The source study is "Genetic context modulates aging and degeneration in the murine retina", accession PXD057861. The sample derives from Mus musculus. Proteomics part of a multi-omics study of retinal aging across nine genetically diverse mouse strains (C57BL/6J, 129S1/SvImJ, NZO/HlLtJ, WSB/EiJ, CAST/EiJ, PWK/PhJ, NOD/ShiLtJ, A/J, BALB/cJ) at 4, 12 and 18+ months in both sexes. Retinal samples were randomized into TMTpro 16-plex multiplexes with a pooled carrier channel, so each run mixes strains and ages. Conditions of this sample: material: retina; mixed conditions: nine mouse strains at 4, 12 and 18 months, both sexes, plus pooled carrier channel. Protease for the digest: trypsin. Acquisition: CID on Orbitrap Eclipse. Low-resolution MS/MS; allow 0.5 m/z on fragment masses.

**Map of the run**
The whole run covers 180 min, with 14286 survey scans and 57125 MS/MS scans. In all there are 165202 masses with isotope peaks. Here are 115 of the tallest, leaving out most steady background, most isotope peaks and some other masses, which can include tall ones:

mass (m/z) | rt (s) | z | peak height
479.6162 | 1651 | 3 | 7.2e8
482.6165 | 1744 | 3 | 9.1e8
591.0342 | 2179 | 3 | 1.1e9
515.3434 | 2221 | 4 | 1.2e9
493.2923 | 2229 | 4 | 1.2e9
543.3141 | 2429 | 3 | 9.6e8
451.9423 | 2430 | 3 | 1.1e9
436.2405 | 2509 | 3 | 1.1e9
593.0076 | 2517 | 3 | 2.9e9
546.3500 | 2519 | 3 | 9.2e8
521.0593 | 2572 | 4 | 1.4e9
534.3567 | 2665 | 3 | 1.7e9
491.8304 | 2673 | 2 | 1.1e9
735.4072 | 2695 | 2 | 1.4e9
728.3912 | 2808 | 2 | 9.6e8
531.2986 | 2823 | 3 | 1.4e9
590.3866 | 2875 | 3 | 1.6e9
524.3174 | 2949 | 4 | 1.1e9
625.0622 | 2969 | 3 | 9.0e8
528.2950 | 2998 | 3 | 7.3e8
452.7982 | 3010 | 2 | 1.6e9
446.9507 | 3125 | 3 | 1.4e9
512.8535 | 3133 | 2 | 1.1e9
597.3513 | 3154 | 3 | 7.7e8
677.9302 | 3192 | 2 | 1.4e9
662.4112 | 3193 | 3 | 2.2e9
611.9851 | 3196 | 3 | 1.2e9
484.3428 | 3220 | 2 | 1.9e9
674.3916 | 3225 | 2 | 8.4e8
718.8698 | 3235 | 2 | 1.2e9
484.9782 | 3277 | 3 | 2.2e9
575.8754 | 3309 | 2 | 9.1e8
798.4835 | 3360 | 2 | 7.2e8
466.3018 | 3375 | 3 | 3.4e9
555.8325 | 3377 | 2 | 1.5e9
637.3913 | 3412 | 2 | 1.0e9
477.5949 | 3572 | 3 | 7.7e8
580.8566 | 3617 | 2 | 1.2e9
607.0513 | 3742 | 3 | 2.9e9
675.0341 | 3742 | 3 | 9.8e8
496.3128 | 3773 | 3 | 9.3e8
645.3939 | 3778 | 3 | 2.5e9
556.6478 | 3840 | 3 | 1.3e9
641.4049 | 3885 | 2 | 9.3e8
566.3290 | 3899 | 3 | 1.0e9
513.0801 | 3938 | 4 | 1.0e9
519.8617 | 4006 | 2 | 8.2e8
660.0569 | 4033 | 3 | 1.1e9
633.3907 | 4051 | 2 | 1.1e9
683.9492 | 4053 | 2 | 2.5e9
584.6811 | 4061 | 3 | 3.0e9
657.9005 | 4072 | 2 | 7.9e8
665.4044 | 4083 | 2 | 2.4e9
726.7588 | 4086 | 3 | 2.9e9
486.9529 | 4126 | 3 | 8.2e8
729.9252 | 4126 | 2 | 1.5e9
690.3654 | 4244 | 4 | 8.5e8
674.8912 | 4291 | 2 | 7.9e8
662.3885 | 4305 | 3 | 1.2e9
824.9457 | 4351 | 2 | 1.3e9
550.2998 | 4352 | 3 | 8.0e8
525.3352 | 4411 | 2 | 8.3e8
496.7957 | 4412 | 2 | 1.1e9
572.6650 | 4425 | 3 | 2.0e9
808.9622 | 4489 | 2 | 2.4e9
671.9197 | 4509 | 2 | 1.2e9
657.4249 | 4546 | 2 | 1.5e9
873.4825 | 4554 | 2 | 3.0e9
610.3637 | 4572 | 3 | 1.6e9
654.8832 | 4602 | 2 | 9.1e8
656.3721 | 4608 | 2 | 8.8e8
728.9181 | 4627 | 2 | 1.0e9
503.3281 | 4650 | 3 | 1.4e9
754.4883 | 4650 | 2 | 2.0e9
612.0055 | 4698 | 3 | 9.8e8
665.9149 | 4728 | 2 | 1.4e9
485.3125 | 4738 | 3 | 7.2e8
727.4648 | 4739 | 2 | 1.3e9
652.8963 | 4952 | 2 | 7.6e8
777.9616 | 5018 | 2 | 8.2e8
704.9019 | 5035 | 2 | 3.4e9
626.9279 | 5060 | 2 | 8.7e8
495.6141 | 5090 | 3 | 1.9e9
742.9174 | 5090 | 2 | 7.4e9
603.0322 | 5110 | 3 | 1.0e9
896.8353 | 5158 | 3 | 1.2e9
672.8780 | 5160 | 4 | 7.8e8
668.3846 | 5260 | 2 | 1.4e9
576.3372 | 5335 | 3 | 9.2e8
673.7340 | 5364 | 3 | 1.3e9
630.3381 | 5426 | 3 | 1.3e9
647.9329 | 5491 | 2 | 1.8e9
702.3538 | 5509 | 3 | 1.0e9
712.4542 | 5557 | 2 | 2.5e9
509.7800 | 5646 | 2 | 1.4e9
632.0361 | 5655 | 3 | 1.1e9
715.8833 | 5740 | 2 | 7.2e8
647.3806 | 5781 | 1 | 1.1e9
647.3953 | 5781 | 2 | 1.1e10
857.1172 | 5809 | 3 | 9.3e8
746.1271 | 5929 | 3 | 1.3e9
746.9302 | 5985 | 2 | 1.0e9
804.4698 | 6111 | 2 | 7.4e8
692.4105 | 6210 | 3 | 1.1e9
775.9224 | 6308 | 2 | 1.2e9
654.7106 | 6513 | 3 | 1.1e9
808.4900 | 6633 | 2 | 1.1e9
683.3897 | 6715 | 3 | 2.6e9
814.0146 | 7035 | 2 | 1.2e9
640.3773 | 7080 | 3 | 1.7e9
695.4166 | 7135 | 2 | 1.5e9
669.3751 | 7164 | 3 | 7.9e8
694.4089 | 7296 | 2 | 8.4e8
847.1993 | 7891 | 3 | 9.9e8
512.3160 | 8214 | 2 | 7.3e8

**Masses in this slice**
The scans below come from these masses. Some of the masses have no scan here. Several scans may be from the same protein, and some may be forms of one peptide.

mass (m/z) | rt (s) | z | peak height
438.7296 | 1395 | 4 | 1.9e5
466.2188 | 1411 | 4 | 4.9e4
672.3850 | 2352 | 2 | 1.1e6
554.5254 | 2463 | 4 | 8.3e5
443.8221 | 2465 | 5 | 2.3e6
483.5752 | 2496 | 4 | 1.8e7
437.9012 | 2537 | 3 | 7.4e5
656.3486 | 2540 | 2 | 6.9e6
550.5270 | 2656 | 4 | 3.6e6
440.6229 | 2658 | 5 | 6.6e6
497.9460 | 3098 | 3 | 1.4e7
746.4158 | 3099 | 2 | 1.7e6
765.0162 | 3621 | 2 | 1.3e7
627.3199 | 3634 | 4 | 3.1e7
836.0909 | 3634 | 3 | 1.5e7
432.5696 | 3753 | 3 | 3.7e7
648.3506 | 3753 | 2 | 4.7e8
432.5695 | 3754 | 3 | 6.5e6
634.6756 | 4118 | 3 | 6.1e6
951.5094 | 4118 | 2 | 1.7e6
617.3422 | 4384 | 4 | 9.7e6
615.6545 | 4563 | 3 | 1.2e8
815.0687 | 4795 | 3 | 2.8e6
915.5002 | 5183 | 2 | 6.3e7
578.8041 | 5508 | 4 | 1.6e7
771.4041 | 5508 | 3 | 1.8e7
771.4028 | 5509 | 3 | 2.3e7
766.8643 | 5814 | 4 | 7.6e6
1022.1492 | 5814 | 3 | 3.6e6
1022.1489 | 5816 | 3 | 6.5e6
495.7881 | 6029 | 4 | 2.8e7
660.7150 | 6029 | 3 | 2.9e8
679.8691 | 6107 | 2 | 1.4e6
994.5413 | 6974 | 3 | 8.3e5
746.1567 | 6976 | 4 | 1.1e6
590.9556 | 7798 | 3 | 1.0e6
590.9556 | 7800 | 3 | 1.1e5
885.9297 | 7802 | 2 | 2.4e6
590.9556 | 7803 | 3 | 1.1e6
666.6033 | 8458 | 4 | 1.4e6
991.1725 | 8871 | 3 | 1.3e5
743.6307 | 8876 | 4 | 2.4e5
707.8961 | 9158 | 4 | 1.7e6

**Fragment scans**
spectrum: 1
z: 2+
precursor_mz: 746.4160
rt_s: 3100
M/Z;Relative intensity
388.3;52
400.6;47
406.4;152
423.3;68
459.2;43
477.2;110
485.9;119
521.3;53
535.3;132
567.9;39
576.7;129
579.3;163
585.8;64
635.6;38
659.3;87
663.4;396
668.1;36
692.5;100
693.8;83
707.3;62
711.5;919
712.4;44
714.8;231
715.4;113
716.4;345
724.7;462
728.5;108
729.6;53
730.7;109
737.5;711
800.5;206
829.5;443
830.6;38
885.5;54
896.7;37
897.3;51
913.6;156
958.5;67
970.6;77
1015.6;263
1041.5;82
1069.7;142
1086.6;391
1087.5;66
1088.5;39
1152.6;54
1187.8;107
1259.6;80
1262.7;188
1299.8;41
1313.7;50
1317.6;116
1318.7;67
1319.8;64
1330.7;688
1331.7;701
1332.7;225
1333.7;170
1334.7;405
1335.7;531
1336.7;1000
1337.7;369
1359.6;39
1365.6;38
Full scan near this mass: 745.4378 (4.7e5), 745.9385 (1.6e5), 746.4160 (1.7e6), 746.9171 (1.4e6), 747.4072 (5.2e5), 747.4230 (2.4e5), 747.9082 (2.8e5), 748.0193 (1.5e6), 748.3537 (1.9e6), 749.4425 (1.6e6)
Putative peptide: [+304.2071]-TAGEHLGVTFR
Posterior probability: 99%
Annotated peaks:
- prec-H2O++, 737.5
- y7, 829.5
- b4, 663.4
- y10, 1086.6
- y9, 1015.6
- b5, 800.5
- y5, 579.3
- b6, 913.6
- b1, 406.4
- b8, 1069.7
- b7++, 485.9
- y6, 692.5
- b7, 970.6
- y3, 423.3
- y8, 958.5
- y10 isotope, 1087.5
- b9-H2O, 1152.6
- b2-H2O, 459.2
- b10-H2O, 1299.8
- a4, 635.6
- y7 isotope, 830.6

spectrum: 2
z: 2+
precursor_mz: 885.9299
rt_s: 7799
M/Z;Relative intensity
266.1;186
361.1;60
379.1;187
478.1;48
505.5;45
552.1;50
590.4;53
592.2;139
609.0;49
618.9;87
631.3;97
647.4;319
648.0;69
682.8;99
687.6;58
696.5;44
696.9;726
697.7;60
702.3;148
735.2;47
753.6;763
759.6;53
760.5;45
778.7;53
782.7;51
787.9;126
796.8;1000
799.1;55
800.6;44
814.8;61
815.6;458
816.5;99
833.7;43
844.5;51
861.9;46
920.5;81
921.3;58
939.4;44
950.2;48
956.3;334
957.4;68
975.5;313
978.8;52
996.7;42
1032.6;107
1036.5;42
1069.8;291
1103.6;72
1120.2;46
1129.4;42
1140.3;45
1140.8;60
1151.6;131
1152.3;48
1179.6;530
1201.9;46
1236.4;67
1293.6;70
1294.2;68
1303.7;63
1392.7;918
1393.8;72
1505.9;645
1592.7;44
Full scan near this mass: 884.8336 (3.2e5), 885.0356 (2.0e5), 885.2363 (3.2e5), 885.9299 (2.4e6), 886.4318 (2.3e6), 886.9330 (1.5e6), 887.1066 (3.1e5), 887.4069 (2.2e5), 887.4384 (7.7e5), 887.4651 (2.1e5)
Putative peptide: [+304.2071]-YYALC[+57.0215]GFGGVLSC[+57.0215]
Posterior probability: 99%
Annotated peaks:
- b10, 1392.7
- b11, 1505.9
- b7, 1179.6
- b4, 815.6
- y9, 956.3
- b5, 975.5
- y10, 1069.8
- y3, 379.1
- y2, 266.1
- b3, 702.3
- y6, 592.2
- a7, 1151.6
- b6, 1032.6
- b4 isotope, 816.5
- b2, 631.3
- b10 isotope, 1393.8
- b9, 1293.6
- b8, 1236.4
- y12, 1303.7
- y3-H2O, 361.1
- y4, 478.1
- b12, 1592.7

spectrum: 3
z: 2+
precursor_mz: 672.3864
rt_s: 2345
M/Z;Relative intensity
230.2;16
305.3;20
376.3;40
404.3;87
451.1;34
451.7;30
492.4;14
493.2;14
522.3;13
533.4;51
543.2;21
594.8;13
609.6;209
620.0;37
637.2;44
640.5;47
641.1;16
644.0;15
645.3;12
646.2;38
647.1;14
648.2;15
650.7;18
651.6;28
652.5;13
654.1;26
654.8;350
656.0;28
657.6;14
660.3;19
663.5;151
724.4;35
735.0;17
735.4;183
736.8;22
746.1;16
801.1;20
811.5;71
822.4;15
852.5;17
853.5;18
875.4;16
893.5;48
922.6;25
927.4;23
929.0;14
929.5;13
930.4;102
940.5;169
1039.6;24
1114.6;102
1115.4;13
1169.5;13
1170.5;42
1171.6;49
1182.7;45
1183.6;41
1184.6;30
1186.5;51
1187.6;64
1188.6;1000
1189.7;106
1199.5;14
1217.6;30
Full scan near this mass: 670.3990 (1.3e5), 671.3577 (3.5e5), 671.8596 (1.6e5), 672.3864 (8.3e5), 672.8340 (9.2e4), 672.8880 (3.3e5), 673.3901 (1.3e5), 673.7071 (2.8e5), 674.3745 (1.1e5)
Putative peptide: [+304.2071]-VESDSAK[+304.2071]
Posterior probability: 99%
Annotated peaks:
- y3, 609.6
- b4, 735.4
- y6, 940.5
- prec-H2O++, 663.5
- b1, 404.3
- y5, 811.5
- b2, 533.4
- b6, 893.5
- a1, 376.3
- y4, 724.4
- y6-H2O, 922.6
- y2, 522.3

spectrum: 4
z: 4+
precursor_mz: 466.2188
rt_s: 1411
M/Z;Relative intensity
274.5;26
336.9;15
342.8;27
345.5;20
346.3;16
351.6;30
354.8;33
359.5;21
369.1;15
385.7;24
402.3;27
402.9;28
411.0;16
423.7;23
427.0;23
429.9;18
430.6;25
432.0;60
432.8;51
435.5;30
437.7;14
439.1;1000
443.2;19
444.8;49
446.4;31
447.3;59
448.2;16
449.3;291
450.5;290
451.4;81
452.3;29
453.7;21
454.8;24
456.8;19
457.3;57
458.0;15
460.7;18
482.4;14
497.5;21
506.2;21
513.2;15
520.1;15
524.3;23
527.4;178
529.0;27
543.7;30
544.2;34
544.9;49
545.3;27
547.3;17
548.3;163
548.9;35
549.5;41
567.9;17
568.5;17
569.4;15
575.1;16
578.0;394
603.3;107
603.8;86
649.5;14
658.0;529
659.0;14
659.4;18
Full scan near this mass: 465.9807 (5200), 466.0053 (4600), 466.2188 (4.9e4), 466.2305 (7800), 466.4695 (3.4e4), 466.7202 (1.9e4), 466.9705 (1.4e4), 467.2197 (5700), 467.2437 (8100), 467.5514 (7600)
Putative peptide: [+304.2071]-SGVC[+57.0215]TC[+57.0215]AHGC[+57.0215]VHGR
Posterior probability: 90%
Annotated peaks:
- y11+++, 439.1
- y11++, 658.0
- y10++, 578.0
- b2, 449.3
- y9++, 527.4
- b3, 548.3

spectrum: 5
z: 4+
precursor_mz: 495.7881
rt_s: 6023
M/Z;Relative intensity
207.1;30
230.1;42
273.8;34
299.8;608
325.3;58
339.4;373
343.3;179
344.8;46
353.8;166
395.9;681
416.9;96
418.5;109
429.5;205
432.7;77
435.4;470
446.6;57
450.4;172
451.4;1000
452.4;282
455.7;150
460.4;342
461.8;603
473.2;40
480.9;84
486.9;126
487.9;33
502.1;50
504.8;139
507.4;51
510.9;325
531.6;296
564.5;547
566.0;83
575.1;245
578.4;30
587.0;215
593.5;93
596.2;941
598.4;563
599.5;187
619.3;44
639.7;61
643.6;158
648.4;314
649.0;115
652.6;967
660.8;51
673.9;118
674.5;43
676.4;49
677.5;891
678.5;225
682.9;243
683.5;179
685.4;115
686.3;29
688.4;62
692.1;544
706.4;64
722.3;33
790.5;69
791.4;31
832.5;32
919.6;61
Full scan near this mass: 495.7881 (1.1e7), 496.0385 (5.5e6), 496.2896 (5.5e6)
Putative peptide: [+304.2071]-TTGIIETQFSFK[+304.2071]
Posterior probability: 99%
Annotated peaks:
- y1, 451.4
- y8++, 652.6
- y7++, 596.2
- b4, 677.5
- y2++, 299.8
- y2, 598.4
- b3, 564.5
- b10++, 692.1
- b6++, 460.4
- b7++, 510.9
- b9++, 648.4
- y6++, 531.6
- y1 isotope, 452.4
- b8++, 575.1
- b4 isotope, 678.5
- y7-H2O++, 587.0
- y2 isotope, 599.5
- y3++, 343.3
- y8-H2O++, 643.6
- y3, 685.4
- y4++, 416.9
- y5++, 480.9
- b8-H2O++, 566.0
- b5, 790.5
- b6, 919.6
- b2, 507.4
- b7-H2O++, 502.1
- y4, 832.5
- b5 isotope, 791.4
- y3 isotope, 686.3

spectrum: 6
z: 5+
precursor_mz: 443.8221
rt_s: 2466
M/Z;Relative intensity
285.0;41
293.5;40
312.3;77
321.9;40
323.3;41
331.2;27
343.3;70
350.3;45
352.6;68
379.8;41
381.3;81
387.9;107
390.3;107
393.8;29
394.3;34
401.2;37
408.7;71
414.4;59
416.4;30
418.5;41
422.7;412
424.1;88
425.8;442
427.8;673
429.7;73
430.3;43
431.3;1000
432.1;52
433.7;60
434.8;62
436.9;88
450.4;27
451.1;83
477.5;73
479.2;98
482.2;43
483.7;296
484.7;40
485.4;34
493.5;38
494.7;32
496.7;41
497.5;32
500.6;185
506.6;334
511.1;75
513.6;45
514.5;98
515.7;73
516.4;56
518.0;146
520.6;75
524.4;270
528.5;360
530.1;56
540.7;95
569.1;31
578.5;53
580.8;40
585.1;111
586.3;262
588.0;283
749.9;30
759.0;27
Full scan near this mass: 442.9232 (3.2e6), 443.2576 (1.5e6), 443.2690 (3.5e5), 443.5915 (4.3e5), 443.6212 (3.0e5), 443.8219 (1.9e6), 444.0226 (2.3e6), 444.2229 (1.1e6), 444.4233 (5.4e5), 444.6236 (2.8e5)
Putative peptide: [+304.2071]-M[+15.9949]HESLHLFNSIC[+57.0215]NHR
Posterior probability: 95%
Annotated peaks:
- b6++, 528.5
- b10+++, 506.6
- y8++, 524.4
- y4, 586.3
- b7++, 585.1
- y9+++, 387.9
- y7++, 451.1
- y2, 312.3

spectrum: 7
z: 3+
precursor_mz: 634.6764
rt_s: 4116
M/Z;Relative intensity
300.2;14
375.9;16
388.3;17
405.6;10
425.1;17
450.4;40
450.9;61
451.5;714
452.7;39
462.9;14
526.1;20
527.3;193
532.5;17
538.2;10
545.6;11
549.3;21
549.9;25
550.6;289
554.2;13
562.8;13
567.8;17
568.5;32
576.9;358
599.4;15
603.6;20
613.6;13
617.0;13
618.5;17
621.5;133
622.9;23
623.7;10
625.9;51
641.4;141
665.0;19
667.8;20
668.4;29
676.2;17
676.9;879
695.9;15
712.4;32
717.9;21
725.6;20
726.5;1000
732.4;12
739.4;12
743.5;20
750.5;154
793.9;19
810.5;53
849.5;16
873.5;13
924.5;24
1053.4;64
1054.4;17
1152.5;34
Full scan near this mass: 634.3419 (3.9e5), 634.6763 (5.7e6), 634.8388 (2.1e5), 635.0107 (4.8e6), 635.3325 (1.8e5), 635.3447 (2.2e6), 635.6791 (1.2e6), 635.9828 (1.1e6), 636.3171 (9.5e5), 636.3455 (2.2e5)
Putative peptide: [+304.2071]-MDSTANEVEAVK[+304.2071]
Posterior probability: 99%
Annotated peaks:
- b11++, 726.5
- y1, 451.5
- b8++, 576.9
- y2, 550.6
- b7++, 527.3
- y4, 750.5
- b9++, 641.4
- y3, 621.5
- b7, 1053.4
- b5, 810.5
- b8, 1152.5
- b6, 924.5
- b7 isotope, 1054.4

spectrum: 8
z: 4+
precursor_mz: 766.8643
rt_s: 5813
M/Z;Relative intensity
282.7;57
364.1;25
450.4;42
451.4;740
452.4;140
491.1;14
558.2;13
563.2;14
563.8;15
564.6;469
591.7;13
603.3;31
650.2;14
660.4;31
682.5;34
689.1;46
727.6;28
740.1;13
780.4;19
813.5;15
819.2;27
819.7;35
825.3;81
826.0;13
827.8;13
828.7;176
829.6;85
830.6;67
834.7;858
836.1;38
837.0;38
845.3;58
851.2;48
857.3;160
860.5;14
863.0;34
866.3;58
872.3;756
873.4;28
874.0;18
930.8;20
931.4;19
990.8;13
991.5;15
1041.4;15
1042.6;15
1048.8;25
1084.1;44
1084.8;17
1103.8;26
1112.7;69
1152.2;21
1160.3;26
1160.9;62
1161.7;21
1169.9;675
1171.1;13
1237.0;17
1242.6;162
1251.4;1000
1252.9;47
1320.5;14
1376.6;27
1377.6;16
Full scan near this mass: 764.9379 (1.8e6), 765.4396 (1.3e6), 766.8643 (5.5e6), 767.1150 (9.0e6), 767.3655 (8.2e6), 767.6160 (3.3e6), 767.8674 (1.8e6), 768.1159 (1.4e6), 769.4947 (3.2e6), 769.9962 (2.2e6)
Putative peptide: AHLSIC[+57.0215]FPDYDGPNTYEDAGNYIK[+304.2071]
Posterior probability: 99%
Annotated peaks:
- b22++, 1251.4
- y1, 451.4
- b21++, 1169.9
- y2, 564.6
- y1 isotope, 452.4
- b20++, 1112.7
- b19++, 1084.1
- b6, 682.5
- b11++, 660.4
- y3, 727.6
- b12, 1376.6
- b20-H2O++, 1103.8
- b18++, 1048.8
- b12 isotope, 1377.6

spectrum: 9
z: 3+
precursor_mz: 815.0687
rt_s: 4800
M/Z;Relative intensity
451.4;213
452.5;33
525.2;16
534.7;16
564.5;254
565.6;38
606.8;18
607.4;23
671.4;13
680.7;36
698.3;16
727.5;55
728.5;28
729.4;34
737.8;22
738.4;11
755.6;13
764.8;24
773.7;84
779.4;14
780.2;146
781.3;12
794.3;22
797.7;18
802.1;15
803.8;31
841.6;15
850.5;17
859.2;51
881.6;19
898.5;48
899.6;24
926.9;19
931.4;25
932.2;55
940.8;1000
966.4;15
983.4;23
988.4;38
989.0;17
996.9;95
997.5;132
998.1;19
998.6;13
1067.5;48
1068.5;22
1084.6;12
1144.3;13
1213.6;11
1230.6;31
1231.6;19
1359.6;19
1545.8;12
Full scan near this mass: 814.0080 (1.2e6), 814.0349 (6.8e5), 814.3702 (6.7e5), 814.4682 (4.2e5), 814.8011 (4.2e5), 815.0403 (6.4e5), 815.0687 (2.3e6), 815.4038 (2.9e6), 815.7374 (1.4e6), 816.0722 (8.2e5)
Against scan 8, the neutral mass is about 621.24 Da lighter. Shared peaks include scan 8's y1, y2 and y3. Shifted by that mass, divided by the ion's charge: that scan's b18++ to 737.8 (b10++ here), b19++ to 773.7 (b11++ here), b21++ to 859.2 (b13++ here), b22++ to 940.8 (b14++ here).
Putative peptide: [+304.2071]-DYDGPNTYEDAGNYIK[+304.2071]
Posterior probability: 99%
Annotated peaks:
- b14++, 940.8
- y2, 564.5
- y1, 451.4
- b15++, 996.9
- b11++, 773.7
- y3, 727.5
- b13++, 859.2
- b7, 1067.5
- y5, 898.5
- y2 isotope, 565.6
- y1 isotope, 452.5
- b8, 1230.6
- y3 isotope, 728.5
- y5 isotope, 899.6
- b7 isotope, 1068.5
- b10++, 737.8
- b8 isotope, 1231.6

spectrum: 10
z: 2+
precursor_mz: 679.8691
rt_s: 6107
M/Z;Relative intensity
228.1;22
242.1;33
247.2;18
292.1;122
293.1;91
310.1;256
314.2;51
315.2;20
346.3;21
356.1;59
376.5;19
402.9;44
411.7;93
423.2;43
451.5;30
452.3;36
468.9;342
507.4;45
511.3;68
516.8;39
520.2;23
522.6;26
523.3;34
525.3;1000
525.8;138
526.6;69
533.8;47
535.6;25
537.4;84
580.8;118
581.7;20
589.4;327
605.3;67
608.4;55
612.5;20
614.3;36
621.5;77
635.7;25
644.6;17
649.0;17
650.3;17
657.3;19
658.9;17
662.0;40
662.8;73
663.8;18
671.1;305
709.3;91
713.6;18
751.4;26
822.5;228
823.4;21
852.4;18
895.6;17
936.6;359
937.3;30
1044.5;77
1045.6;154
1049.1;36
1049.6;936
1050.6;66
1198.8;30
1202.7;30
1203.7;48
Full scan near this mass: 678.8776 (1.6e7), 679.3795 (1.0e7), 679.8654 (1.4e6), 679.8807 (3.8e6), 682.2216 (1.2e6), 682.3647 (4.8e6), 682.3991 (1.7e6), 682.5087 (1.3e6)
Putative peptide: [+304.2071]-AMTTLNIQY
Posterior probability: 99%
Annotated peaks:
- b7, 1049.6
- b6, 936.6
- prec-H2O++, 671.1
- y2, 310.1
- b5, 822.5
- y2-H2O, 292.1
- b4, 709.3
- y4, 537.4
- b7 isotope, 1050.6
- b3, 608.4
- b2, 507.4
- y3, 423.2
- y6, 751.4
- y4-NH3, 520.2
- b5 isotope, 823.4

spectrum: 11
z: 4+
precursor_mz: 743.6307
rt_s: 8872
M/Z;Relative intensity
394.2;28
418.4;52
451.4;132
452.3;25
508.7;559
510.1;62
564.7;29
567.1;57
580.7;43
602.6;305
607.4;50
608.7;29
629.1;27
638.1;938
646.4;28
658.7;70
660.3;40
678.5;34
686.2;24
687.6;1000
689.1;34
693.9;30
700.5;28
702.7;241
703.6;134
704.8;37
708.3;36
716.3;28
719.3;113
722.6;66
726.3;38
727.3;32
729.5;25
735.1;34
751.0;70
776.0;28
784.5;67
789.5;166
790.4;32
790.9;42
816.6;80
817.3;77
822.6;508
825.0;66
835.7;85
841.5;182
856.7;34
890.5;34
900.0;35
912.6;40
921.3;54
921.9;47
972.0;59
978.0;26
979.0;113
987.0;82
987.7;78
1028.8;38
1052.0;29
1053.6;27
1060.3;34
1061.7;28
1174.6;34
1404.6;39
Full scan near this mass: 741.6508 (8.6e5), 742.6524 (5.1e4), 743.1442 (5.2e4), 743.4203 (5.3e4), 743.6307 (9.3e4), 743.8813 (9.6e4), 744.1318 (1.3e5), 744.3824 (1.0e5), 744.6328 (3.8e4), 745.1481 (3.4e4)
Putative peptide: [+304.2071]-IPDWC[+57.0215]SLNNPPLEMMFDVGK[+304.2071]
Posterior probability: 90%
Annotated peaks:
- y9++, 687.6
- y2, 508.7
- a3, 602.6
- y12++, 841.5
- y1, 451.4
- b14++, 987.0
- b4, 816.6
- y11++, 784.5
- y4, 722.6
- b1, 418.4
- y3, 607.4
- b12++, 856.7
- y1 isotope, 452.3

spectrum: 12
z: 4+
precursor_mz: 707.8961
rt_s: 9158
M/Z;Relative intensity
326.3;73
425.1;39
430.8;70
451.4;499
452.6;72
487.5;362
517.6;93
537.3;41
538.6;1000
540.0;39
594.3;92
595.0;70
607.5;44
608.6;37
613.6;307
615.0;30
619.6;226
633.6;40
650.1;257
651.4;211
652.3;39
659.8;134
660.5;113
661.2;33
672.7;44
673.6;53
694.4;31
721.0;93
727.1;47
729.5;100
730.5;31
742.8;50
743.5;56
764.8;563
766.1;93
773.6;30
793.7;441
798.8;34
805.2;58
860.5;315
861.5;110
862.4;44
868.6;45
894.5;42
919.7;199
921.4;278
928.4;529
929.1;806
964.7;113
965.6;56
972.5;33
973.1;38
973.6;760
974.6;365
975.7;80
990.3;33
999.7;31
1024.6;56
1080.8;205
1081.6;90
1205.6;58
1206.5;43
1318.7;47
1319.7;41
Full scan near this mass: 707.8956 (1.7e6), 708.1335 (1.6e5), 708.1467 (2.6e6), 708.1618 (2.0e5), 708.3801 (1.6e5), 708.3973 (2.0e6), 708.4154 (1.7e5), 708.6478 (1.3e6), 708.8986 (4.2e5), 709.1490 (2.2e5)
Putative peptide: [+304.2071]-LVPDMIPEVVSEQVSSYLSK[+304.2071]
Posterior probability: 99%
Annotated peaks:
- y2, 538.6
- b6, 973.6
- y14++, 928.4
- y1, 451.4
- b6 isotope, 974.6
- b6++, 487.5
- b5, 860.5
- b14++, 921.4
- b9++, 650.1
- y3, 651.4
- b17-H2O++, 1080.8
- y14-H2O++, 919.7
- b15++, 964.7
- b5 isotope, 861.5
- b4, 729.5
- b2, 517.6
- y11++, 766.1
- y3++, 326.3
- y3 isotope, 652.3
- b4 isotope, 730.5

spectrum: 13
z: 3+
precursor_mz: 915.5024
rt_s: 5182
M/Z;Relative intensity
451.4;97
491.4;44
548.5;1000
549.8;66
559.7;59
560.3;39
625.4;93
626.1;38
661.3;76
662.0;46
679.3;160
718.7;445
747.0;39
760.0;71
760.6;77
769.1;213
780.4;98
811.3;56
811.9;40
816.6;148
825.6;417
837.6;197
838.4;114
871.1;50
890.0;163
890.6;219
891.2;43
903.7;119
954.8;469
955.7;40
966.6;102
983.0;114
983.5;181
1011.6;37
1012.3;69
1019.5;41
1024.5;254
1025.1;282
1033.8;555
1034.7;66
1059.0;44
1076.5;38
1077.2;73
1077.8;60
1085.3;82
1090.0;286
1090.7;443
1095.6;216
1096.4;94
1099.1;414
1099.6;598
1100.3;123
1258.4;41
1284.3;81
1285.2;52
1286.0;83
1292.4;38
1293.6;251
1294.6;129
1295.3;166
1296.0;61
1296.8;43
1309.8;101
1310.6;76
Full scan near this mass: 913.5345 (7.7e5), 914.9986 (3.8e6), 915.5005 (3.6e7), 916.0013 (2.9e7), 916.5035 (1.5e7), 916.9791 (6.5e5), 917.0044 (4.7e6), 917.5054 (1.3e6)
Putative peptide: [+304.2071]-K[+304.2071]LMHMADTIEEGTMPK[+304.2071]
Posterior probability: 99%
Annotated peaks:
- y2, 548.5
- b13++, 1033.8
- b11++, 954.8
- b7++, 718.7
- b9++, 825.6
- b14++, 1099.1
- b14-H2O++, 1090.0
- b13-H2O++, 1024.5
- y7, 1095.6
- b8++, 769.1
- y5, 837.6
- b10++, 890.0
- y3, 679.3
- b9-H2O++, 816.6
- y5 isotope, 838.4
- b12++, 983.0
- y6, 966.6
- y9, 1309.8
- y4, 780.4
- y1, 451.4
- y7 isotope, 1096.4
- b5++, 625.4
- y9 isotope, 1310.6
- b3++, 491.4

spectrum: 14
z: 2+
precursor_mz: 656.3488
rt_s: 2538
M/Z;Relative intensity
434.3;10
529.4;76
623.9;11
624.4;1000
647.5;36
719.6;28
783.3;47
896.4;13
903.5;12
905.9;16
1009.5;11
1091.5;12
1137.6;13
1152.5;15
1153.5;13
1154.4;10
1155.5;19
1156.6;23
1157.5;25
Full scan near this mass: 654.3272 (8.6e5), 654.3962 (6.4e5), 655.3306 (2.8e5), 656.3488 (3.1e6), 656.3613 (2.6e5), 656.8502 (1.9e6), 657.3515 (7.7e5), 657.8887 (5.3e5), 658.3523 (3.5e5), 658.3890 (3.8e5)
Putative peptide: [+304.2071]-EM[+15.9949]SDIIQR
Posterior probability: 90%
Annotated peaks:
- y4, 529.4
- b4, 783.3
- prec-H2O++, 647.5
- b7, 1137.6
- b5, 896.4
- b6, 1009.5

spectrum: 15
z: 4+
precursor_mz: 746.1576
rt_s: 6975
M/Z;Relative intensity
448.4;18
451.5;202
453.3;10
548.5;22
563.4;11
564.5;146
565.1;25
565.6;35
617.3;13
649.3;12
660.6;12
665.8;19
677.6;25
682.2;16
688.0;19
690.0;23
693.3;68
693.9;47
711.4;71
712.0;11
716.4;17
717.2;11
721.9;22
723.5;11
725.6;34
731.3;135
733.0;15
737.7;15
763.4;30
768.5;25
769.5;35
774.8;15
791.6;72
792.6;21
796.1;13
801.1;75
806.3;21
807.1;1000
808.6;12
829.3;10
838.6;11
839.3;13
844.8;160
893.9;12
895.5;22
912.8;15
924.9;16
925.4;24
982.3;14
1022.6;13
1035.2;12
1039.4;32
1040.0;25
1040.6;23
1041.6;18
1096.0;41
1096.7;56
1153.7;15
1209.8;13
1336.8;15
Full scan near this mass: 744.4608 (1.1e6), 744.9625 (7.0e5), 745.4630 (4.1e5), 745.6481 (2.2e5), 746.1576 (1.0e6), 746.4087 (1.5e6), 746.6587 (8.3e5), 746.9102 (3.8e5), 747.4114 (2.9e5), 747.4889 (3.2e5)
Putative peptide: [+304.2071]-LIC[+57.0215]GFMDDC[+57.0215]K[+304.2071]NDINLLK[+304.2071]
Posterior probability: 99%
Annotated peaks:
- b15+++, 807.1
- y1, 451.5
- y2, 564.5
- b4-NH3 or b13+++, 731.3
- y4, 791.6
- b13++, 1096.0
- b12++, 1039.4
- y3, 677.6
- b5, 895.5
- y4 isotope, 792.6

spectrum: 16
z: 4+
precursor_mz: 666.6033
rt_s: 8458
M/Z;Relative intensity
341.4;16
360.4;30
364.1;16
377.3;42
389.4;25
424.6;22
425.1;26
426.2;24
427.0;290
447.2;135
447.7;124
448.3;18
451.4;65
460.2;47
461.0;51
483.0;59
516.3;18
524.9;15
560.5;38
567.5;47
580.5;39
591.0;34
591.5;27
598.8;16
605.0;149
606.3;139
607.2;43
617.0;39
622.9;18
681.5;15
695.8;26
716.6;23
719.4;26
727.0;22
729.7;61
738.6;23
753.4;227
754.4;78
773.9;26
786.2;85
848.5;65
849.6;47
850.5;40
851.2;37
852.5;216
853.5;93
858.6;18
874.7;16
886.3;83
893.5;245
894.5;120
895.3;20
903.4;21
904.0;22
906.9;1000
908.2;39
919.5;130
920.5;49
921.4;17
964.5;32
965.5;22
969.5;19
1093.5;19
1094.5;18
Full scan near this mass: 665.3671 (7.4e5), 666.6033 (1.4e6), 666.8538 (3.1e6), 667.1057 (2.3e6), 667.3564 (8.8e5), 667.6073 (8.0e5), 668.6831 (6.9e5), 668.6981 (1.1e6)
Putative peptide: [+304.2071]-TAEFVPYVVFIEAPDYETLR
Posterior probability: 99%
Annotated peaks:
- y15++, 906.9
- b5++, 427.0
- y7, 893.5
- b4, 753.4
- b5, 852.5
- b3, 606.3
- y7++, 447.2
- y7 isotope, 894.5
- b5 isotope, 853.5
- b11++, 786.2
- b13++, 886.3
- b4 isotope, 754.4
- b3 isotope, 607.2
- y8, 964.5
- y3, 389.4
- y12++, 727.0
- y8 isotope, 965.5

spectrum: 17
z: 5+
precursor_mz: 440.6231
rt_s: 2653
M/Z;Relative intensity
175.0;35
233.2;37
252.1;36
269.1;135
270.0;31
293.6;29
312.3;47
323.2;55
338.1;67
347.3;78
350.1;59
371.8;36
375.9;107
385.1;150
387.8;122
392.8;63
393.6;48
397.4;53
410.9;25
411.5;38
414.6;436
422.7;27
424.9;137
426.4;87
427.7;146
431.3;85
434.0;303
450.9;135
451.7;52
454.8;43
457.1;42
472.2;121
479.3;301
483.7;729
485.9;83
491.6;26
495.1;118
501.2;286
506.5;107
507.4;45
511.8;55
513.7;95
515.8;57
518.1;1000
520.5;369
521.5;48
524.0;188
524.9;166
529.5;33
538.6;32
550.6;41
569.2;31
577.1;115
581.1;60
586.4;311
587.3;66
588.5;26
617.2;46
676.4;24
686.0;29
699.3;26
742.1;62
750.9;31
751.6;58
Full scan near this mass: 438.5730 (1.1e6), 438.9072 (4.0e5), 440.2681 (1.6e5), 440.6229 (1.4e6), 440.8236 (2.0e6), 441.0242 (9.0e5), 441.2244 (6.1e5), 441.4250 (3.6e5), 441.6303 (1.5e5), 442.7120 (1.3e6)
Relative to scan 6, the neutral mass is about 15.99 Da lighter. Shared peaks include that scan's y2, y4, y7++, y8++ and y9+++. Moved by the same mass, divided by the ion's charge: scan 6's b6++ to 520.5, b7++ to 577.1, b10+++ to 501.2.
Putative peptide: [+304.2071]-MHESLHLFNSIC[+57.0215]NHR
Posterior probability: 99%
Annotated peaks:
- b6++, 520.5
- y4, 586.4
- b8+++, 434.0
- b10+++, 501.2
- y8++, 524.0
- b7+++, 385.1
- y7++, 450.9
- y9+++, 387.8
- b9+++, 472.2
- b7++, 577.1
- y3, 426.4
- y4 isotope, 587.3
- y2, 312.3
- y1, 175.0
- y5, 699.3

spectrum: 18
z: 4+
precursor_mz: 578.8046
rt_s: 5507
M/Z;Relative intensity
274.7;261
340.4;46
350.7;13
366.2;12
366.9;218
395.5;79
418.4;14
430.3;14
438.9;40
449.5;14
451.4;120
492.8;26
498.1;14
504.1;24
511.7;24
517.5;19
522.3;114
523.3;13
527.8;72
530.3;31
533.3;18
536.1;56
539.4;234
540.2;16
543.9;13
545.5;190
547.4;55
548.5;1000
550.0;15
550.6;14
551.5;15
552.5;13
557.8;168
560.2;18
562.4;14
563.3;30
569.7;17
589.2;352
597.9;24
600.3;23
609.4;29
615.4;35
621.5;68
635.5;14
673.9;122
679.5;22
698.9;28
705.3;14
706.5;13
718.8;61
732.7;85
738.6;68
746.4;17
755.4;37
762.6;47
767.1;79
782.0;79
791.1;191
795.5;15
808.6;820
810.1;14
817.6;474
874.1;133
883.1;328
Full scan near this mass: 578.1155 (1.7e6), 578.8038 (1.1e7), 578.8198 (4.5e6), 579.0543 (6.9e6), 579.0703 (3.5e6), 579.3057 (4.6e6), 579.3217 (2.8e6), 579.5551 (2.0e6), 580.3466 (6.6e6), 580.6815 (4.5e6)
Compared with scan 13, this peptide measures about 432.30 Da lighter. Shared peaks include scan 13's y1, y2 and y3. Shifted by that mass, divided by the ion's charge: that scan's b9++ to 609.4 (b8++ here), b10++ to 673.9 (b9++ here), b11++ to 738.6 (b10++ here), b12++ to 767.1 (b11++ here).
Putative peptide: [+304.2071]-LMHMADTIEEGTMPK[+304.2071]
Posterior probability: 99%
Annotated peaks:
- y2, 548.5
- b12-H2O++, 808.6
- b4 or b12++, 817.6
- y7-H2O++, 539.4
- b9++, 673.9
- y1, 451.4
- b11++, 767.1
- b10++, 738.6
- y4-H2O, 762.6
- y3++, 340.4
- b8++, 609.4
- y3, 679.5

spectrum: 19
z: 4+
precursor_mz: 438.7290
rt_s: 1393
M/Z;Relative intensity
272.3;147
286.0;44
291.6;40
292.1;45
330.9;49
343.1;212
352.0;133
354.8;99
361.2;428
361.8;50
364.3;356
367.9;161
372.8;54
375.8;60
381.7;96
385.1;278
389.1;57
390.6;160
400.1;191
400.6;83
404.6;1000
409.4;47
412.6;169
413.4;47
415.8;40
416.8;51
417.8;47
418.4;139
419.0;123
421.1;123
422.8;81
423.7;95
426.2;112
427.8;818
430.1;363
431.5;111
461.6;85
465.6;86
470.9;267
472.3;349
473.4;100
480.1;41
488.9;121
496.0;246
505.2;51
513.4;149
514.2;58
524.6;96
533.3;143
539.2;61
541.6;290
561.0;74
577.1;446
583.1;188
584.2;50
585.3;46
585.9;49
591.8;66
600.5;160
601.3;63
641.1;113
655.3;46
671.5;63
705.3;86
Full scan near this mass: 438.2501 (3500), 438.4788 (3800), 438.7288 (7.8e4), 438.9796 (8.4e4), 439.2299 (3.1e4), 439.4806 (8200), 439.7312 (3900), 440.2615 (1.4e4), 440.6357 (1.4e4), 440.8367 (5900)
Putative peptide: [+304.2071]-EHRPPC[+57.0215]AQEAPR
Posterior probability: 99%
Annotated peaks:
- b8+++, 427.8
- b7++, 577.1
- b6+++, 361.2
- b3++, 364.3
- y4, 472.3
- b6++, 541.6
- y3, 343.1
- y5, 600.5
- y9++, 513.4
- y2, 272.3
- b8++, 641.1
- y4 isotope, 473.4
- b5++, 461.6
- y5 isotope, 601.3
- y6, 671.5

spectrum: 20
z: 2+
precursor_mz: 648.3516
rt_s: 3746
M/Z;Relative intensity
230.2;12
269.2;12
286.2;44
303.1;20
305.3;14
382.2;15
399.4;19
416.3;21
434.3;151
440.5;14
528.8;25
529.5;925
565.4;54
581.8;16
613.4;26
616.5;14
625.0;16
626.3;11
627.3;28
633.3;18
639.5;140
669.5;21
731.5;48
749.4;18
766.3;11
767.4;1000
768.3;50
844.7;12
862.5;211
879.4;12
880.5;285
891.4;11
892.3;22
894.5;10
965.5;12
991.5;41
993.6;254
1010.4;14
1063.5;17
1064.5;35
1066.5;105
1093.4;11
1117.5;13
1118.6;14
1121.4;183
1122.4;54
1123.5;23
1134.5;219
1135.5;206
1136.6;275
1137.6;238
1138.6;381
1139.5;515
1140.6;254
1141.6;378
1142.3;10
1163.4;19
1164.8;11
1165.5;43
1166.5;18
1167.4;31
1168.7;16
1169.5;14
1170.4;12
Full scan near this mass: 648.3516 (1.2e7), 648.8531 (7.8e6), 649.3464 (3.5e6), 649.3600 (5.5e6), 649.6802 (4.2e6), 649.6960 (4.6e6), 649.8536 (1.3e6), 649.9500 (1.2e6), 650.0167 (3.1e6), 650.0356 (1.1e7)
Against scan 14, this peptide measures about 15.99 Da lighter. The peaks in common include scan 14's y4. Moved by the same mass: scan 14's b4 to 767.4, b5 to 880.5, b6 to 993.6, b7 to 1121.4.
Putative peptide: [+304.2071]-EMSDIIQR
Posterior probability: 99%
Annotated peaks:
- b4, 767.4
- y4, 529.5
- b5, 880.5
- b6, 993.6
- y7, 862.5
- b7, 1121.4
- b1, 434.3
- prec-H2O++, 639.5
- b7 isotope, 1122.4
- b2, 565.4
- b4 isotope, 768.3
- y6, 731.5
- y2-NH3, 286.2
- y5-NH3, 627.3
- y3, 416.3

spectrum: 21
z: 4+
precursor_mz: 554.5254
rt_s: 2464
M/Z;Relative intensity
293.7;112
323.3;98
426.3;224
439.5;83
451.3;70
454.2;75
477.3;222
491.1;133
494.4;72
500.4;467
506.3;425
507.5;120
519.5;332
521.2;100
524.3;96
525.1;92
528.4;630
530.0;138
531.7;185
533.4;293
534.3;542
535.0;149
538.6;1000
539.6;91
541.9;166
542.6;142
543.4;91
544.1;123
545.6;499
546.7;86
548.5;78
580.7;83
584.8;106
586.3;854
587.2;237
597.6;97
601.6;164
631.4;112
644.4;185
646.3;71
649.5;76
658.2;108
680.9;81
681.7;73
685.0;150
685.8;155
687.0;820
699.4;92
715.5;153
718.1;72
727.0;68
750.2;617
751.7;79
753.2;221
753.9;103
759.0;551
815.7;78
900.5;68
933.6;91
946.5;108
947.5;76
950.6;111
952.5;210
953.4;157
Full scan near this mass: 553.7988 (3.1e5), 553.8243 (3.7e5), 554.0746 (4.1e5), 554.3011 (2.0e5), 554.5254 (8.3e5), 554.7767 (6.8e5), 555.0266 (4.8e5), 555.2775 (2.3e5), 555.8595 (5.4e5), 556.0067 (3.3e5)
The same neutral mass as scan 6, at another charge and at about the same time. Recurring here: that scan's b6++, b7++, b10+++, y4 and y8++.
Putative peptide: [+304.2071]-M[+15.9949]HESLHLFNSIC[+57.0215]NHR
Posterior probability: 98%
Annotated peaks:
- y4, 586.3
- b6++, 528.4
- b10++, 759.0
- b10+++, 506.3
- y4 isotope, 587.2
- y3, 426.3
- b13++, 952.5
- b9++, 715.5
- y4++, 293.7
- b8++, 658.2
- b7++, 584.8
- y8++, 524.3
- y5, 699.4
- y9++, 580.7
- b11++, 815.7

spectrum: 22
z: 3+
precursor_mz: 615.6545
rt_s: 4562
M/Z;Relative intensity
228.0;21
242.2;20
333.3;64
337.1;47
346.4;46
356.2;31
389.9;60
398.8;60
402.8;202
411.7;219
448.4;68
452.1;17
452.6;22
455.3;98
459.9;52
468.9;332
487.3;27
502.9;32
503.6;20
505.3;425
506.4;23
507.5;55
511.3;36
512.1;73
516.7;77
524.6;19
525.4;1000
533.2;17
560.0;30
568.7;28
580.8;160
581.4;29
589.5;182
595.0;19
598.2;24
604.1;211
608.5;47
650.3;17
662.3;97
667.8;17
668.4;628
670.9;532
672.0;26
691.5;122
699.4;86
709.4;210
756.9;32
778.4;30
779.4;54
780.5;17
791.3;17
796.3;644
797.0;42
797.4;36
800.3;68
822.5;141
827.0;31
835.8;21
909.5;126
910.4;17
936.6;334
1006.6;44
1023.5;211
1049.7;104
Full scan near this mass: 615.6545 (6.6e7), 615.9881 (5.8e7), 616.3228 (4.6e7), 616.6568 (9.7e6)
Relative to scan 10, this peptide measures about 486.22 Da heavier. The peaks in common include scan 10's b3, b4, b5, b6 and b7. Moved by the same mass: scan 10's y2 to 796.3 (y7 here), y3 to 909.5 (y8 here), y4 to 1023.5 (y9 here).
Putative peptide: [+304.2071]-AMTTLNIQYGDSAR
Posterior probability: 99%
Annotated peaks:
- b7++, 525.4
- y7, 796.3
- y6, 668.4
- b9++, 670.9
- y5, 505.3
- b6, 936.6
- b6++, 468.9
- b5++, 411.7
- y9, 1023.5
- b4, 709.4
- b8++, 589.5
- b5, 822.5
- y8, 909.5
- b4-H2O, 691.5
- b7, 1049.7
- y8++, 455.3
- b10++, 699.4
- y4, 448.4
- y3, 333.3
- y7++, 398.8
- y7-NH3, 779.4
- b3, 608.5
- b11++, 756.9
- b13-H2O++, 827.0
- y7-H2O, 778.4
- y5-H2O, 487.3
- y5 isotope, 506.4
- y8 isotope, 910.4
- y7-NH3 isotope, 780.5

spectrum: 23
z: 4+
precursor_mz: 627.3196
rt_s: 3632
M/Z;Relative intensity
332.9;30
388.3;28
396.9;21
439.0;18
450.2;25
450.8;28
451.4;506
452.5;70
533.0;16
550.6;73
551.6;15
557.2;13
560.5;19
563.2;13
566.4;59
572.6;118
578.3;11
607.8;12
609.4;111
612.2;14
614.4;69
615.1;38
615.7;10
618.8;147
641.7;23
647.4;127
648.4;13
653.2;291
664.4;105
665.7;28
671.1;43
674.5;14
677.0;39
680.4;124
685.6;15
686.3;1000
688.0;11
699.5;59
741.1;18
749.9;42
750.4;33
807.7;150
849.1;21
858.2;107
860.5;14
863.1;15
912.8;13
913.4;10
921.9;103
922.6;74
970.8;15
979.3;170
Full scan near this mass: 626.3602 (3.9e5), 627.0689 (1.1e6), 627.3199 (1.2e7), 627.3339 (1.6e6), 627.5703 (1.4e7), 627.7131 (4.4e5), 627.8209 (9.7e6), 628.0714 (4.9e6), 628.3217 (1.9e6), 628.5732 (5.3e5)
Putative peptide: [+304.2071]-EIYSHMTC[+57.0215]ATDTQNVK[+304.2071]
Posterior probability: 99%
Annotated peaks:
- y1, 451.4
- b14++, 979.3
- b11++, 807.7
- y3-NH3, 647.4
- b12++, 858.2
- b13++, 921.9
- y2, 550.6
- y1 isotope, 452.5
- b9++, 699.5
- y9++, 671.1
- b10++, 749.9
- y3++, 332.9
- y4++, 396.9
- b12-H2O++, 849.1
- y2 isotope, 551.6
- y3-NH3 isotope, 648.4

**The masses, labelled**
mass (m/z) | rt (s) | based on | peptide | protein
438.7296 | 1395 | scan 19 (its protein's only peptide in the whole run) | [+304.2071]-EHRPPC[+57.0215]AQEAPR | Sqstm1 (rests on one peptide)
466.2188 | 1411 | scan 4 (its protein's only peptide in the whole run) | [+304.2071]-SGVC[+57.0215]TC[+57.0215]AHGC[+57.0215]VHGR | Rnft1 (rests on one peptide)
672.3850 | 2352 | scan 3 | [+304.2071]-VESDSAK[+304.2071] | P4hb
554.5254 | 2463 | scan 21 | [+304.2071]-M[+15.9949]HESLHLFNSIC[+57.0215]NHR | Gnat1
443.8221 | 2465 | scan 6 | [+304.2071]-M[+15.9949]HESLHLFNSIC[+57.0215]NHR | Gnat1
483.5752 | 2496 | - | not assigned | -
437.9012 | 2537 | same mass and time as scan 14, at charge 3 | [+304.2071]-EM[+15.9949]SDIIQR | Gnat1
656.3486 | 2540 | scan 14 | [+304.2071]-EM[+15.9949]SDIIQR | Gnat1
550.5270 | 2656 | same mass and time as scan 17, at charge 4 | [+304.2071]-MHESLHLFNSIC[+57.0215]NHR | Gnat1
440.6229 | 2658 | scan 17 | [+304.2071]-MHESLHLFNSIC[+57.0215]NHR | Gnat1
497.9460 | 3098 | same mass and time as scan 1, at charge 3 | [+304.2071]-TAGEHLGVTFR | Mpp2
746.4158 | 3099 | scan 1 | [+304.2071]-TAGEHLGVTFR | Mpp2
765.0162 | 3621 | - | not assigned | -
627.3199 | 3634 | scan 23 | [+304.2071]-EIYSHMTC[+57.0215]ATDTQNVK[+304.2071] | Gnat1 (or a close relative)
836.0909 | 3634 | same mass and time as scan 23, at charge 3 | [+304.2071]-EIYSHMTC[+57.0215]ATDTQNVK[+304.2071] | Gnat1 (or a close relative)
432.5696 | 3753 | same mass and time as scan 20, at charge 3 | [+304.2071]-EMSDIIQR | Gnat1
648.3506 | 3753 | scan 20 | [+304.2071]-EMSDIIQR | Gnat1
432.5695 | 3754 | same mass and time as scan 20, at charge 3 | [+304.2071]-EMSDIIQR | Gnat1
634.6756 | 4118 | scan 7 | [+304.2071]-MDSTANEVEAVK[+304.2071] | P4hb
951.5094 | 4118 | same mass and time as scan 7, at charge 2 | [+304.2071]-MDSTANEVEAVK[+304.2071] | P4hb
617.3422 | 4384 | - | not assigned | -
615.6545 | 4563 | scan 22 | [+304.2071]-AMTTLNIQYGDSAR | Gnat1
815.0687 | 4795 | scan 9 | [+304.2071]-DYDGPNTYEDAGNYIK[+304.2071] | Gnat1
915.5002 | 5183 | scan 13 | [+304.2071]-K[+304.2071]LMHMADTIEEGTMPK[+304.2071] | Gnat1
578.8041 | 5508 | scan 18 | [+304.2071]-LMHMADTIEEGTMPK[+304.2071] | Gnat1
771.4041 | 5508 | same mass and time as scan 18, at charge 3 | [+304.2071]-LMHMADTIEEGTMPK[+304.2071] | Gnat1
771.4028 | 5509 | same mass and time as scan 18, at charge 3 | [+304.2071]-LMHMADTIEEGTMPK[+304.2071] | Gnat1
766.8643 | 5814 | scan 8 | AHLSIC[+57.0215]FPDYDGPNTYEDAGNYIK[+304.2071] | Gnat1
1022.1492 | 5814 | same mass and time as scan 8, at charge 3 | AHLSIC[+57.0215]FPDYDGPNTYEDAGNYIK[+304.2071] | Gnat1
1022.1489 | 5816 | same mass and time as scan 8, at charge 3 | AHLSIC[+57.0215]FPDYDGPNTYEDAGNYIK[+304.2071] | Gnat1
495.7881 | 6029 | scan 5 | [+304.2071]-TTGIIETQFSFK[+304.2071] | Gnat1 (or a close relative)
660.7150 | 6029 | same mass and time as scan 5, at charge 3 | [+304.2071]-TTGIIETQFSFK[+304.2071] | Gnat1 (or a close relative)
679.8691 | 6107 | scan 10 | [+304.2071]-AMTTLNIQY | Gnat1
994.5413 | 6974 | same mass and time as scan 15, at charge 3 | [+304.2071]-LIC[+57.0215]GFMDDC[+57.0215]K[+304.2071]NDINLLK[+304.2071] | Glg1
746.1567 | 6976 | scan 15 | [+304.2071]-LIC[+57.0215]GFMDDC[+57.0215]K[+304.2071]NDINLLK[+304.2071] | Glg1
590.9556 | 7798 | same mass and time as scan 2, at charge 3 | [+304.2071]-YYALC[+57.0215]GFGGVLSC[+57.0215] | Slc25a3
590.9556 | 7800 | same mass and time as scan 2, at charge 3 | [+304.2071]-YYALC[+57.0215]GFGGVLSC[+57.0215] | Slc25a3
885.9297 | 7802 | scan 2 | [+304.2071]-YYALC[+57.0215]GFGGVLSC[+57.0215] | Slc25a3
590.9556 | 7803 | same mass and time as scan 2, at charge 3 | [+304.2071]-YYALC[+57.0215]GFGGVLSC[+57.0215] | Slc25a3
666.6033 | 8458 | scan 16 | [+304.2071]-TAEFVPYVVFIEAPDYETLR | Mpp2
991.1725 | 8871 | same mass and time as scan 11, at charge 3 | [+304.2071]-IPDWC[+57.0215]SLNNPPLEMMFDVGK[+304.2071] | Actr10
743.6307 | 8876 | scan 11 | [+304.2071]-IPDWC[+57.0215]SLNNPPLEMMFDVGK[+304.2071] | Actr10
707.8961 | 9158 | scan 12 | [+304.2071]-LVPDMIPEVVSEQVSSYLSK[+304.2071] | Cndp2

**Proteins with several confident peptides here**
- Scans 1 and 16: 2 peptides of MAGUK p55 subfamily member 2 (Mpp2, Q9WV34). These scans cover residues 146-156 and 458-477 of its 552 residues.
- Scans 3 and 7: 2 peptides of Protein disulfide-isomerase (P4hb, P09103). These scans cover residues 166-172 and 427-438 of its 509 residues.
- Scans 5, 6, 8, 9, 10, 13, 14, 17, 18, 20, 21, 22 and 23: 10 peptides of Guanine nucleotide-binding protein G(t) subunit alpha-1 (Gnat1, P20612). These scans cover residues 83-96, 102-125, 177-188, 239-253, 277-300 and 314-329 of its 350 residues. 2 of the peptides could also come from a close relative.